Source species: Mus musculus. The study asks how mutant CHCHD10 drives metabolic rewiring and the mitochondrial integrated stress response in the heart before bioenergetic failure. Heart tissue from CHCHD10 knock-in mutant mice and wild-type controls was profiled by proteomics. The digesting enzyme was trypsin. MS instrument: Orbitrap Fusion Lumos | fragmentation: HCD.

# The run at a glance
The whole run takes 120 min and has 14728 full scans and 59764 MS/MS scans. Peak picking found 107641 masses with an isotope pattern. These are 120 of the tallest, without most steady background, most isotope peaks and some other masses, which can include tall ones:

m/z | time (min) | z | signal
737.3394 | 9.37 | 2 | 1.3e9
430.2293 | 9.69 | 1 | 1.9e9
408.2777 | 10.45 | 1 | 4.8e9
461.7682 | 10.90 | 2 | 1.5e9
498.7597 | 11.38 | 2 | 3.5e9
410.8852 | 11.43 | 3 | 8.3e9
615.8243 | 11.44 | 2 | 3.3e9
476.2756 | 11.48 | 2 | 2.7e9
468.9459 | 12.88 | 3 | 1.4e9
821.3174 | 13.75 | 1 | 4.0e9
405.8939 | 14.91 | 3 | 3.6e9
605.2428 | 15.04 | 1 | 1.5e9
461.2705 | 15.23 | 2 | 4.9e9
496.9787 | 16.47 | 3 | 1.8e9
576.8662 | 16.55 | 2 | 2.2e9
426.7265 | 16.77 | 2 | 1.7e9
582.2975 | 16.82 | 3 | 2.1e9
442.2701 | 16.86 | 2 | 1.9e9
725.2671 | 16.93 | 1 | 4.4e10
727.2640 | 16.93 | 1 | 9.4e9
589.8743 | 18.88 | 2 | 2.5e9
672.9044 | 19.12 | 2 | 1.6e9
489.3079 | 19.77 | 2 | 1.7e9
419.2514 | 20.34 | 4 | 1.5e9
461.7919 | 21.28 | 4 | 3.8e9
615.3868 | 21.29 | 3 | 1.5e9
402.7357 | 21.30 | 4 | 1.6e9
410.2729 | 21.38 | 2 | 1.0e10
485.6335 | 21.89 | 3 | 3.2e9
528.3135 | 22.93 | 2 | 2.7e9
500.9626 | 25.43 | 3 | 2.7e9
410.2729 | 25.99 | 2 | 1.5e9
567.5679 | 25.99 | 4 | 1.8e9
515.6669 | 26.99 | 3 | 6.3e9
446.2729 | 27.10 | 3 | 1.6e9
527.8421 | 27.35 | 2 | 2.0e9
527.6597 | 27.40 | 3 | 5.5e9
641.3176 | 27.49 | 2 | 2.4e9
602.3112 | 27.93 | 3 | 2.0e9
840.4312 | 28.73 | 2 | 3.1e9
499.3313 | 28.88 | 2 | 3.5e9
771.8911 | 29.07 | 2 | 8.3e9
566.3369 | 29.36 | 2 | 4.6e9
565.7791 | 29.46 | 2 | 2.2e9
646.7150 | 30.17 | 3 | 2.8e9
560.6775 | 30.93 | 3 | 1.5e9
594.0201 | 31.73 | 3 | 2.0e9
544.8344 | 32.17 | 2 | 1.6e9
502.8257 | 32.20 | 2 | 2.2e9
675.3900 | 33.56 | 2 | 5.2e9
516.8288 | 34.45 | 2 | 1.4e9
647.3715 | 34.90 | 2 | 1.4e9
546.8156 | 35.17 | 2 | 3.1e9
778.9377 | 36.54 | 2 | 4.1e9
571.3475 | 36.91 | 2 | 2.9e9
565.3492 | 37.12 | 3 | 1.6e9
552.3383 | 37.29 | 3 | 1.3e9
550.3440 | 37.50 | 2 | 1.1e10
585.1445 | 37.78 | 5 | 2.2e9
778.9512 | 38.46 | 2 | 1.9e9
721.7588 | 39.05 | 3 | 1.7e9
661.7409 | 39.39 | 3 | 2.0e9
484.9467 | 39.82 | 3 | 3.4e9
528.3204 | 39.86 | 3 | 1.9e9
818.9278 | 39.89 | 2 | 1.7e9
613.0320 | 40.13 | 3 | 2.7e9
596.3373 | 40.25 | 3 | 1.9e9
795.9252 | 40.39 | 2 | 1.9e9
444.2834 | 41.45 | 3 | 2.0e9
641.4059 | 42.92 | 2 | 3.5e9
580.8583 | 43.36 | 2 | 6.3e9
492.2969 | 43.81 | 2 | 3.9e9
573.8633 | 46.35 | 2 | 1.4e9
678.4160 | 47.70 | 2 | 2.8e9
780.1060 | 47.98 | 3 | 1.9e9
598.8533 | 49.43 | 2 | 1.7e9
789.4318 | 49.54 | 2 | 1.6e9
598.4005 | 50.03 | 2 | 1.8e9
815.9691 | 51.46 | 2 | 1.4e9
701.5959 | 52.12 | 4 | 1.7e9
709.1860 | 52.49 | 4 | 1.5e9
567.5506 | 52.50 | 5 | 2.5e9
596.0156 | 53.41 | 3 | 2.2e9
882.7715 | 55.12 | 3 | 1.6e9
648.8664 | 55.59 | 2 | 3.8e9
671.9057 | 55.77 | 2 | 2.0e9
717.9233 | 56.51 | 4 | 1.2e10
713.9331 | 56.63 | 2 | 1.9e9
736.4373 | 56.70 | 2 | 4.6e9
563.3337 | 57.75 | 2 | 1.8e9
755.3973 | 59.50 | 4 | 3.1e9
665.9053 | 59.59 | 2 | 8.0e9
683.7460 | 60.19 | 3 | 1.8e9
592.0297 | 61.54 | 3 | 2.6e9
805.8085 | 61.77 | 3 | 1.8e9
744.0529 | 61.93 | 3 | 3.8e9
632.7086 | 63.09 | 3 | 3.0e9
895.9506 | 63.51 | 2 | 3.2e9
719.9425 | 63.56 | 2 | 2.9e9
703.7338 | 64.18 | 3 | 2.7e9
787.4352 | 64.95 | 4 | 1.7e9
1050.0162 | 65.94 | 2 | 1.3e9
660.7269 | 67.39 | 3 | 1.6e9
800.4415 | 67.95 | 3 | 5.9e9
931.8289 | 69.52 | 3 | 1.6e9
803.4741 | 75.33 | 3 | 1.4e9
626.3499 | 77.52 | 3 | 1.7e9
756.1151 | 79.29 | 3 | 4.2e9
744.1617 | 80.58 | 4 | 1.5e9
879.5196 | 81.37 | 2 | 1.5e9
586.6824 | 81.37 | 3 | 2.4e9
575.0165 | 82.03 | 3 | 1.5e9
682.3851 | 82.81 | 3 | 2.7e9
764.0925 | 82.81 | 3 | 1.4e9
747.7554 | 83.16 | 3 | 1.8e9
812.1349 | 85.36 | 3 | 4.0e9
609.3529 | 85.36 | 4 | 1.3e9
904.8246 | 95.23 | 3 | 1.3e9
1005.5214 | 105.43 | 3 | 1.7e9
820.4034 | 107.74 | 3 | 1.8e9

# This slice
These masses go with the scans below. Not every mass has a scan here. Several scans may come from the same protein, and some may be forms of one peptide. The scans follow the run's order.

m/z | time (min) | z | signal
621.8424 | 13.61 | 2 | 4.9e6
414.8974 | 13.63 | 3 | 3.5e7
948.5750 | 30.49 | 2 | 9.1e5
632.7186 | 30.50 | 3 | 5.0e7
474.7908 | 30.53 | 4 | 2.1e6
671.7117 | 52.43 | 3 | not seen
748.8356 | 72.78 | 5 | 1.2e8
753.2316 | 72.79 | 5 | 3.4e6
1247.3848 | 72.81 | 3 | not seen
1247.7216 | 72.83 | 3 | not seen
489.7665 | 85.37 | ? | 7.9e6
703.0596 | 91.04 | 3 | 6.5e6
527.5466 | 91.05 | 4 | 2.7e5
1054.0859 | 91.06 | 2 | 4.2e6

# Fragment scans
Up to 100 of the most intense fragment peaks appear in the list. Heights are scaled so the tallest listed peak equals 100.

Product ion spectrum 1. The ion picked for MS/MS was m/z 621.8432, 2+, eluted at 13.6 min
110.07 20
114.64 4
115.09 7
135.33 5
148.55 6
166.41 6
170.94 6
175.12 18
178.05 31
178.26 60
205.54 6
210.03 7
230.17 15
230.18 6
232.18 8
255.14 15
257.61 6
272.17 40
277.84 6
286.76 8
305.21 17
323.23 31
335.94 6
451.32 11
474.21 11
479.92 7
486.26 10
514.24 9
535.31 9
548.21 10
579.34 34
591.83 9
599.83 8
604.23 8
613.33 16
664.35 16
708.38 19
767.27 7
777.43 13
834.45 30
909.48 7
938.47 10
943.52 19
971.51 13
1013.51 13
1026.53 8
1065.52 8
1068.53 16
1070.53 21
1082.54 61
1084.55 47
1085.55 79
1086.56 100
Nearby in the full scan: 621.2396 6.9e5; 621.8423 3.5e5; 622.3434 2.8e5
Assignment: (+304.21)-TEELGHPR
Estimated confidence: 99%
From: Inorganic pyrophosphatase 2, mitochondrial (Ppa2, Q91VM9)
Matched peaks: 110.07 immonium H, 175.12 y1, 255.14 y2-NH3, 272.17 y2, 305.21 whole tag, 486.26 b6++, 535.31 b2, 579.34 y5, 613.33 precursor-NH3++, 664.35 b3, 708.38 y6, 777.43 b4, 834.45 b5, 943.52 a6, 971.51 b6

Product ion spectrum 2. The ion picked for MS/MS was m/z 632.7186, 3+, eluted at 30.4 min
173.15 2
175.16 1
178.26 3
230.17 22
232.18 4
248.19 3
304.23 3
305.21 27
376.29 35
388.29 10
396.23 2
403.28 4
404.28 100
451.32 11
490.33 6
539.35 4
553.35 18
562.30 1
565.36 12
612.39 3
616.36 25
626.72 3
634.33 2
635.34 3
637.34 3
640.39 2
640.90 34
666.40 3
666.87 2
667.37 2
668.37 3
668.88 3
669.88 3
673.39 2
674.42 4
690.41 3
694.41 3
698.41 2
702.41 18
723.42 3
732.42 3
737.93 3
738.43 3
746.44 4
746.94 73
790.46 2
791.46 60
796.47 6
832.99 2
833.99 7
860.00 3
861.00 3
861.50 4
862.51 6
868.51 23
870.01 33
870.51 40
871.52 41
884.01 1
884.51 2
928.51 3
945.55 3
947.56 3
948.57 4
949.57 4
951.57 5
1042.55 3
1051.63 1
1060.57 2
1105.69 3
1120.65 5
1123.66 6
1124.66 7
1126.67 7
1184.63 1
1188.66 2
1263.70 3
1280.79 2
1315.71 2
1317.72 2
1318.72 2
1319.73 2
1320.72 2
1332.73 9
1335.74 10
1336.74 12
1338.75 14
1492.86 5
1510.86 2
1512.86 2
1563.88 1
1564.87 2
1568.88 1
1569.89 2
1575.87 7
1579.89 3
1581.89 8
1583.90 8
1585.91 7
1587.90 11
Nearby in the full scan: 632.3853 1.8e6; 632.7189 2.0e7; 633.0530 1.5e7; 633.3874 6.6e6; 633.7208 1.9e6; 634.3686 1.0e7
Assignment: (+304.21)-VPDGK(+304.21)PENK(+304.21)
Estimated confidence: 99%
From: Inorganic pyrophosphatase 2, mitochondrial (Ppa2, Q91VM9)
Matched peaks: 305.21 whole tag, 376.29 a1, 396.23 y4++, 404.28 b1, 451.32 y1, 490.33 int. GK(+304.21), 553.35 b5++, 565.36 y2, 612.39 y5++, 616.36 b3, 626.72 precursor-H2O+++, 640.90 y6++, 666.40 b7++, 673.39 b4, 694.41 y3, 698.41 y7++, 702.41 int. PDGK(+304.21), 723.42 b8++, 737.93 y8-H2O++, 738.43 y8-NH3++, 746.94 y8++, 791.46 y4, 928.51 int. PDGK(+304.21)PE, 1105.69 b5, 1280.79 y6, 1492.86 y8

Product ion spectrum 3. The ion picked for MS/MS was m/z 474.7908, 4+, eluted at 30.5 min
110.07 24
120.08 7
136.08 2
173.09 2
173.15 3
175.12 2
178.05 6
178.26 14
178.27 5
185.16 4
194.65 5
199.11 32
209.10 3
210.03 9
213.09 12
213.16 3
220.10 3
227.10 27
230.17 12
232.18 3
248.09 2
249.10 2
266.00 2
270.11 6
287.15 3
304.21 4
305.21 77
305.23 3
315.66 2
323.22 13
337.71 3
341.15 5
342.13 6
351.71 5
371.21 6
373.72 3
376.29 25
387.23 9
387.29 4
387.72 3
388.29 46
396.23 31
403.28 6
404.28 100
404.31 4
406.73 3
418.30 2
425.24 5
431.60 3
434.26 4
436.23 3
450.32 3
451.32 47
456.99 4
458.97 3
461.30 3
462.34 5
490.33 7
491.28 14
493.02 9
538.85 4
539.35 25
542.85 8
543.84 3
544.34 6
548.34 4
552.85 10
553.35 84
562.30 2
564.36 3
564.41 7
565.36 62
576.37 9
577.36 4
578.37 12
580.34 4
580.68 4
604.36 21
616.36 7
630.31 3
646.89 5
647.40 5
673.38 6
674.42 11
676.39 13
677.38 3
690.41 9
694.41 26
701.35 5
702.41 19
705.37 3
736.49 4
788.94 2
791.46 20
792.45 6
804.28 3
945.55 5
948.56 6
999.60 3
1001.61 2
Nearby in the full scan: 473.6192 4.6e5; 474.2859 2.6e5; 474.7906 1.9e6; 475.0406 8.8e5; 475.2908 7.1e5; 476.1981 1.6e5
The same neutral mass as scan 2, at another charge and at about the same time. Shared peaks include scan 2's b3, b4, b5++, y1, y2, y3, y4 and y4++.
Assignment: (+304.21)-VPDGK(+304.21)PENK(+304.21)
Estimated confidence: 99%
From: Inorganic pyrophosphatase 2, mitochondrial (Ppa2, Q91VM9)
Matched peaks: 199.11 int. PE-CO, 213.09 int. PD, 227.10 int. PE, 270.11 int. PDG, 305.21 whole tag, 341.15 int. PEN, 376.29 a1, 387.23 y4-H2O++, 387.72 y4-NH3++, 396.23 y4++, 404.28 b1, 451.32 y1, 462.34 int. GK(+304.21)-CO, 490.33 int. GK(+304.21), 544.34 b5-H2O++, 548.34 y2-NH3, 553.35 b5++, 565.36 y2, 616.36 b3, 673.38 b4, 676.39 y3-H2O, 677.38 y3-NH3, 694.41 y3, 702.41 int. PDGK(+304.21), 791.46 y4

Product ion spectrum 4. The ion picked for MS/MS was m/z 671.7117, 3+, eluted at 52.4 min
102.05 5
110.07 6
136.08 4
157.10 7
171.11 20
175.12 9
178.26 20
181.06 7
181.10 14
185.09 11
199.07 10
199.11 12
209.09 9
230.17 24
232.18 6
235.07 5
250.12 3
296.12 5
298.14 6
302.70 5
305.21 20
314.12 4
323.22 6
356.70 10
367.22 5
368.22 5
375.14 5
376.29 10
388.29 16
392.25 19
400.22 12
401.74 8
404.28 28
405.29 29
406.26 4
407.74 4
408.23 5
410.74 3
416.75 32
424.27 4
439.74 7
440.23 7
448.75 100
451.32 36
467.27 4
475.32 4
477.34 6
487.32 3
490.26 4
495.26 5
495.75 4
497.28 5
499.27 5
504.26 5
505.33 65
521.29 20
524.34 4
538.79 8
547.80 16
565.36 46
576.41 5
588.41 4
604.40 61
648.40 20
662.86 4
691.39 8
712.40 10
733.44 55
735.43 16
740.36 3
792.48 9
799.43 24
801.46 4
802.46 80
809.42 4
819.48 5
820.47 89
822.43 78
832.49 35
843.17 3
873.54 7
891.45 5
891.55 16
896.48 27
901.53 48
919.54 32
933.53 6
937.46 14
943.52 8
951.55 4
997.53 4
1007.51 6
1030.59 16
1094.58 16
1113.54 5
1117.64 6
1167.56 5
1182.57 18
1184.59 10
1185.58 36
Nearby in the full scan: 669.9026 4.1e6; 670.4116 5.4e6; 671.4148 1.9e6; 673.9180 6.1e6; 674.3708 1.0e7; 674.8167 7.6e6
Assignment: (+304.21)-SLVESVPTPSM(+15.99)NK(+304.21)
Estimated confidence: 99%
From: Inorganic pyrophosphatase 2, mitochondrial (Ppa2, Q91VM9)
Matched peaks: 102.05 immonium E, 157.10 int. PS-CO, 171.11 int. PT-CO, 181.10 int. PT-H2O, 185.09 int. PS, 199.11 int. PT, 235.07 int. SM(+15.99), 305.21 whole tag, 356.70 y3++, 368.22 y4-CH4SO++, 392.25 b1, 400.22 y4++, 416.75 y5-CH4SO++, 439.74 y5-H2O++, 440.23 y5-NH3++, 448.75 y5++, 451.32 y1, 467.27 y6-CH4SO++, 477.34 a2, 487.32 b2-H2O, 490.26 y6-H2O++, 499.27 y6++, 505.33 b2, 538.79 y7-H2O++, 547.80 y7++, 565.36 y2, 576.41 a3, 604.40 b3, 648.40 y3-CH4SO, 712.40 y3, 733.44 b4, 735.43 y4-CH4SO, 792.48 a5, 799.43 y4, 802.46 b5-H2O, 820.47 b5, 832.49 y5-CH4SO, 891.55 a6, 896.48 y5, 901.53 b6-H2O, 919.54 b6, 933.53 y6-CH4SO, 997.53 y6, 1030.59 y7-CH4SO, 1094.58 y7, 1117.64 b8

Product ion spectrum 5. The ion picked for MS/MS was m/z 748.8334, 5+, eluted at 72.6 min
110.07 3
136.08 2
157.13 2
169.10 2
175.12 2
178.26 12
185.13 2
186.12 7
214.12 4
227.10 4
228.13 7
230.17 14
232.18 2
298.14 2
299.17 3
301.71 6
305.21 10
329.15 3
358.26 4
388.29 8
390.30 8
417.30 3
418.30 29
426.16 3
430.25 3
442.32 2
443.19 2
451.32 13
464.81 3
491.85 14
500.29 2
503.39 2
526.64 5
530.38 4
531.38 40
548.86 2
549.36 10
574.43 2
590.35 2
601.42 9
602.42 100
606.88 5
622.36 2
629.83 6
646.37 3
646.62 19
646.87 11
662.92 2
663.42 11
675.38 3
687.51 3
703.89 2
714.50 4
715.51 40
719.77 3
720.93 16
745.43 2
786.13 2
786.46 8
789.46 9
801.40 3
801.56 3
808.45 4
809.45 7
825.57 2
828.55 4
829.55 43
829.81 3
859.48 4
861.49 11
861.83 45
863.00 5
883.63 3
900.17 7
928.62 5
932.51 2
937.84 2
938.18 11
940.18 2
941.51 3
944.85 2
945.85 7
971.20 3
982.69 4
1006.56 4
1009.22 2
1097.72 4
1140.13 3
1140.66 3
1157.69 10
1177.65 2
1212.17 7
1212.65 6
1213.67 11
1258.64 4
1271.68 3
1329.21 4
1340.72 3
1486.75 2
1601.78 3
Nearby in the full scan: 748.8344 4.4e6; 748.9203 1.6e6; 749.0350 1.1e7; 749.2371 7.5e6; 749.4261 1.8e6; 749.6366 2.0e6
Assignment: (+304.21)-IIAINVNDPEAEK(+304.21)FHDIDDVK(+304.21)K(+304.21)
Estimated confidence: 99%
From: Inorganic pyrophosphatase 2, mitochondrial (Ppa2, Q91VM9)
Matched peaks: 110.07 immonium H, 157.13 int. IA-CO, 185.13 int. IA, 186.12 int. NV-CO, 214.12 int. NV, 227.10 int. PE, 228.13 int. IN, 298.14 int. PEA, 299.17 int. AIN, 305.21 whole tag, 329.15 int. VND, 390.30 a1, 418.30 b1, 442.32 y2++, 443.19 int. NVND, 451.32 y1, 491.85 y3++, 503.39 a2, 526.64 y8+++, 531.38 b2, 549.36 y4++, 574.43 a3, 602.42 b3, 606.88 y5++, 663.42 y6++, 687.51 a4, 715.51 b4, 719.77 y10+++, 720.93 y7++, 745.43 precursor-NH3^5, 786.46 y12+++, 789.46 y8++, 801.56 a5, 829.55 b5, 859.48 int. PEAEK(+304.21), 861.83 y14+++, 863.00 y9++, 883.63 y2, 900.17 y15+++, 928.62 b6, 938.18 y16+++, 971.20 y17+++, 982.69 y3, 1006.56 int. PEAEK(+304.21)F, 1009.22 y18+++, 1097.72 y4, 1140.66 b8-NH3, 1157.69 b8

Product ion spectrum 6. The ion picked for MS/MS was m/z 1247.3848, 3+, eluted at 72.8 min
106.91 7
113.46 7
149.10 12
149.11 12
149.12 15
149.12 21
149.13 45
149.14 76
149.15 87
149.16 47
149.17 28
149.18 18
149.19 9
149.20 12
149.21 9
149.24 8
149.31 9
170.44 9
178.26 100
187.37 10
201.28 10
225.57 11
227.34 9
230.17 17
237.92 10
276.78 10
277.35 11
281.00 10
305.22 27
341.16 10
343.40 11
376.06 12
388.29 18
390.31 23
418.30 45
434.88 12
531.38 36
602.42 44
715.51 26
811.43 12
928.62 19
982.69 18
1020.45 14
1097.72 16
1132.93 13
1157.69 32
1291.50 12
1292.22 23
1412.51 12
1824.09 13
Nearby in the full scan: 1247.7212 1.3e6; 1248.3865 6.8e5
The same neutral mass as scan 5, in a different charge state and at about the same time. The peaks in common include scan 5's b1, b2, b3, b4, b6, b8, y3 and y4.
Assignment: (+304.21)-IIAINVNDPEAEK(+304.21)FHDIDDVK(+304.21)K(+304.21)
Estimated confidence: 90%
From: Inorganic pyrophosphatase 2, mitochondrial (Ppa2, Q91VM9)
Matched peaks: 305.22 whole tag, 390.31 a1, 418.30 b1, 531.38 b2, 602.42 b3, 715.51 b4, 928.62 b6, 982.69 y3, 1097.72 y4, 1157.69 b8, 1292.22 y14++

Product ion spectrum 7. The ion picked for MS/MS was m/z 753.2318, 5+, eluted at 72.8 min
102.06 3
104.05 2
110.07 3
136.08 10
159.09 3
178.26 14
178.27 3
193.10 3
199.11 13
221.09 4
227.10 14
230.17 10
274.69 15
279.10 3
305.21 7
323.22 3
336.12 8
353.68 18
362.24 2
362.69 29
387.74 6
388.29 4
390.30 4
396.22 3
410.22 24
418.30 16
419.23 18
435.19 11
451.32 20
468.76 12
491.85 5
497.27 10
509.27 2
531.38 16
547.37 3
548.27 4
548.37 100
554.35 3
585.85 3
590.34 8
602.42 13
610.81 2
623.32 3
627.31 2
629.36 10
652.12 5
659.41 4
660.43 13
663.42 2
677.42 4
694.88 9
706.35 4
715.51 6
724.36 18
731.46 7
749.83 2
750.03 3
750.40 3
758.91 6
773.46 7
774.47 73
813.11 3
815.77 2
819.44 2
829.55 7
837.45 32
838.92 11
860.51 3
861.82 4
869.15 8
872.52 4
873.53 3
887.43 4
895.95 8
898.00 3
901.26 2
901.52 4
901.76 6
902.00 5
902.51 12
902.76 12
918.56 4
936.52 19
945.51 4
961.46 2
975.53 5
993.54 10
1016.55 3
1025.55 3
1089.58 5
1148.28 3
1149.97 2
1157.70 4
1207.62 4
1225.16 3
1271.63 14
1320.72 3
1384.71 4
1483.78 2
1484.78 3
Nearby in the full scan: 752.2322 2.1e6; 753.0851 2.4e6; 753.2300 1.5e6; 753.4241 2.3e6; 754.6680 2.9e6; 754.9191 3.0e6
Assignment: (+304.21)-IIAINVNDPEAEK(+304.21)FHDIDDVK(+304.21)K(+304.21) plus a sodium ion in place of a proton (+21.982 Da), site not determined
Estimated confidence: 40%
From: Inorganic pyrophosphatase 2, mitochondrial (Ppa2, Q91VM9), if the peptide is right
Matched peaks: 102.06 immonium E, 110.07 immonium H, 305.21 whole tag, 390.30 a1, 418.30 b1, 451.32 y1, 491.85 y3++, 531.38 b2, 602.42 b3, 663.42 y6++, 715.51 b4, 749.83 precursor-NH3^5, 750.03 precursor-NH3^5 isotope, 813.11 b16+++, 829.55 b5, 861.82 y14+++, 945.51 y16+++, 1016.55 y18+++

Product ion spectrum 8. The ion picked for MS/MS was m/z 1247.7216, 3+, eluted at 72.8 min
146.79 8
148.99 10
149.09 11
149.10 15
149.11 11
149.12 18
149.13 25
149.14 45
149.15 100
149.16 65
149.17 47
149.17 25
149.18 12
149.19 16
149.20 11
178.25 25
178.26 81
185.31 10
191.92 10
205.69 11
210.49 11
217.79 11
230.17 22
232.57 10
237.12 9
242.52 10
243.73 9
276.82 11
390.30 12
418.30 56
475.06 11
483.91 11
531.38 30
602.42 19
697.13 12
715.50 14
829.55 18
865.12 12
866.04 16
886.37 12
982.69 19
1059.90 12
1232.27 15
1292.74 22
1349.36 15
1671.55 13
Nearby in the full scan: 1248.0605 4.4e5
Assignment: (+304.21)-IIAINVNDPEAEK(+304.21)FHDIDDVK(+304.21)K(+304.21) isolated at M+1
Estimated confidence: 85%
From: Inorganic pyrophosphatase 2, mitochondrial (Ppa2, Q91VM9)
Matched peaks: 390.30 a1, 418.30 b1, 531.38 b2, 602.42 b3, 715.50 b4, 829.55 b5, 982.69 y3

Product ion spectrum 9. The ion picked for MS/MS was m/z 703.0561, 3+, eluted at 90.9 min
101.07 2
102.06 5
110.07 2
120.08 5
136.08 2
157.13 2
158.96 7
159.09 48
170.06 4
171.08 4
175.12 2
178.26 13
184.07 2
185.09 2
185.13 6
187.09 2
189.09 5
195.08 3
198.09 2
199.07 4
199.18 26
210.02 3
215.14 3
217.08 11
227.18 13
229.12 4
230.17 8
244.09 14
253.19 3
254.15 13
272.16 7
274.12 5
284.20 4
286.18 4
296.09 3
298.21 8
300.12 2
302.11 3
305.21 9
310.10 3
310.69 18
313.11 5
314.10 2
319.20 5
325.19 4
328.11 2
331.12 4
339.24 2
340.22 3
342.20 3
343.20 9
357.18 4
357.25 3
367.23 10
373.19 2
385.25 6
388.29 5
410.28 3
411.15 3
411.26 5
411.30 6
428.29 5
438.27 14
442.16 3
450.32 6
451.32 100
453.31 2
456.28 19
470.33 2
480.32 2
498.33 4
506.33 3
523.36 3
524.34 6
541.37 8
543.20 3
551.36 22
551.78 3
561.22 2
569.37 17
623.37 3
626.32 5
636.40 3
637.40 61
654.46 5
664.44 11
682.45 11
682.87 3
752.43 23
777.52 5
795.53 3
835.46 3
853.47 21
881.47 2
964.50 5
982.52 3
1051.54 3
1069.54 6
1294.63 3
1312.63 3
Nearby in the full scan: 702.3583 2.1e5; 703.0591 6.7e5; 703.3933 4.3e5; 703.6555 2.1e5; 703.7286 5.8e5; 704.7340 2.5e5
Assignment: ILGTLALIDQSETDWK(+304.21)
Estimated confidence: 99%
From: Inorganic pyrophosphatase 2, mitochondrial (Ppa2, Q91VM9)
Matched peaks: 101.07 immonium Q, 102.06 immonium E, 157.13 int. LA-CO, 159.09 immonium W, 185.13 int. LA, 189.09 int. SE-CO, 199.07 int. SE-H2O, 199.18 a2, 215.14 int. TL, 217.08 int. SE, 227.18 b2, 229.12 int. ID, 244.09 int. DQ, 254.15 int. LGT-H2O, 272.16 int. LGT, 274.12 int. DW-CO, 284.20 b3, 286.18 int. TLA, 298.21 int. LAL, 302.11 int. DW, 305.21 whole tag, 310.69 y2-NH3++, 313.11 int. DQS-H2O, 319.20 y2++, 331.12 int. DQS, 342.20 int. LID, 343.20 int. GTLA, 357.18 int. IDQ, 357.25 a4, 367.23 b4-H2O, 385.25 b4, 411.30 int. LALI, 451.32 y1, 470.33 a5, 480.32 b5-H2O, 498.33 b5, 541.37 a6, 551.36 b6-H2O, 569.37 b6, 637.40 y2, 654.46 a7, 664.44 b7-H2O, 682.45 b7, 752.43 y3, 777.52 b8-H2O, 795.53 b8, 835.46 y4-H2O, 853.47 y4, 964.50 y5-H2O, 982.52 y5, 1051.54 y6-H2O, 1069.54 y6, 1294.63 y8-H2O, 1312.63 y8

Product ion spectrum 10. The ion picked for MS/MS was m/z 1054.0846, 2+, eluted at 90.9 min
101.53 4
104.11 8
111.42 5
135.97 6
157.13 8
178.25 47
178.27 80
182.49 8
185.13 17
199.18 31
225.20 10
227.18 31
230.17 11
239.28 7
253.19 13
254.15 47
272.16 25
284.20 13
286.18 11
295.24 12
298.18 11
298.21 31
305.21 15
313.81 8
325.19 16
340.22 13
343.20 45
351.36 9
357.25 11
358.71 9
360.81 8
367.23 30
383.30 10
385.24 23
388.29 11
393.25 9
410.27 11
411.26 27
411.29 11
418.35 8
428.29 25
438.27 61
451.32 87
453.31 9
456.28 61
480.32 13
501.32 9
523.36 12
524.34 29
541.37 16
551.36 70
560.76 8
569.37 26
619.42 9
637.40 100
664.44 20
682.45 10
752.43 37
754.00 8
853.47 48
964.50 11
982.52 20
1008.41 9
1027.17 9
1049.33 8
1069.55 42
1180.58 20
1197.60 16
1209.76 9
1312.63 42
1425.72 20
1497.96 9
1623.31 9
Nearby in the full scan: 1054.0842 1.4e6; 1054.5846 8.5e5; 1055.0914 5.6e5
Same neutral mass as scan 9, at another charge and at about the same time. Shared peaks include that scan's b7, y1, y2, y3, y4, y5, y6 and y8.
Assignment: ILGTLALIDQSETDWK(+304.21)
Estimated confidence: 98%
From: Inorganic pyrophosphatase 2, mitochondrial (Ppa2, Q91VM9)
Matched peaks: 157.13 int. LA-CO, 185.13 int. LA, 199.18 a2, 227.18 b2, 254.15 int. LGT-H2O, 272.16 int. LGT, 284.20 b3, 286.18 int. TLA, 298.21 int. LAL, 305.21 whole tag, 343.20 int. GTLA, 357.25 a4, 367.23 b4-H2O, 385.24 b4, 411.29 int. LALI, 451.32 y1, 480.32 b5-H2O, 541.37 a6, 551.36 b6-H2O, 569.37 b6, 637.40 y2, 664.44 b7-H2O, 682.45 b7, 752.43 y3, 853.47 y4, 964.50 y5-H2O, 982.52 y5, 1069.55 y6, 1180.58 y7-NH3, 1197.60 y7, 1312.63 y8, 1425.72 y9

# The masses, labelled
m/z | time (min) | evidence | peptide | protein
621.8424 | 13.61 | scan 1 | (+304.21)-TEELGHPR | Ppa2
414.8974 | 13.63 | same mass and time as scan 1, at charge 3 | (+304.21)-TEELGHPR | Ppa2
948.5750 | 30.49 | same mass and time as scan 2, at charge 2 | (+304.21)-VPDGK(+304.21)PENK(+304.21) | Ppa2
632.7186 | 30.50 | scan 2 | (+304.21)-VPDGK(+304.21)PENK(+304.21) | Ppa2
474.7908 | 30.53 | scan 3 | (+304.21)-VPDGK(+304.21)PENK(+304.21) | Ppa2
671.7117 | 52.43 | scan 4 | (+304.21)-SLVESVPTPSM(+15.99)NK(+304.21) | Ppa2
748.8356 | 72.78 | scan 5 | (+304.21)-IIAINVNDPEAEK(+304.21)FHDIDDVK(+304.21)K(+304.21) | Ppa2
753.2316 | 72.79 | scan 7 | (+304.21)-IIAINVNDPEAEK(+304.21)FHDIDDVK(+304.21)K(+304.21) and a sodium ion in place of a proton (+21.982 Da), position not fixed by the fragments (only a guess) | Ppa2, if the peptide is right
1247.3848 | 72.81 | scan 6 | (+304.21)-IIAINVNDPEAEK(+304.21)FHDIDDVK(+304.21)K(+304.21) | Ppa2
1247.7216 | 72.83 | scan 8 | (+304.21)-IIAINVNDPEAEK(+304.21)FHDIDDVK(+304.21)K(+304.21) isolated at M+1 | Ppa2
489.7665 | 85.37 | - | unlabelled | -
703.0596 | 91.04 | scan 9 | ILGTLALIDQSETDWK(+304.21) | Ppa2
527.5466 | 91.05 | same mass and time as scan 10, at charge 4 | ILGTLALIDQSETDWK(+304.21) | Ppa2
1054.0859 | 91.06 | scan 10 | ILGTLALIDQSETDWK(+304.21) | Ppa2

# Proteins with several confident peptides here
- Scans 1, 2, 3, 4, 5, 6, 8, 9 and 10: 5 peptides of Inorganic pyrophosphatase 2, mitochondrial (Ppa2, Q91VM9). These scans cover residues 32-39, 183-220, 238-246 and 304-316 of its 330 residues. Scan 7 may belong here too.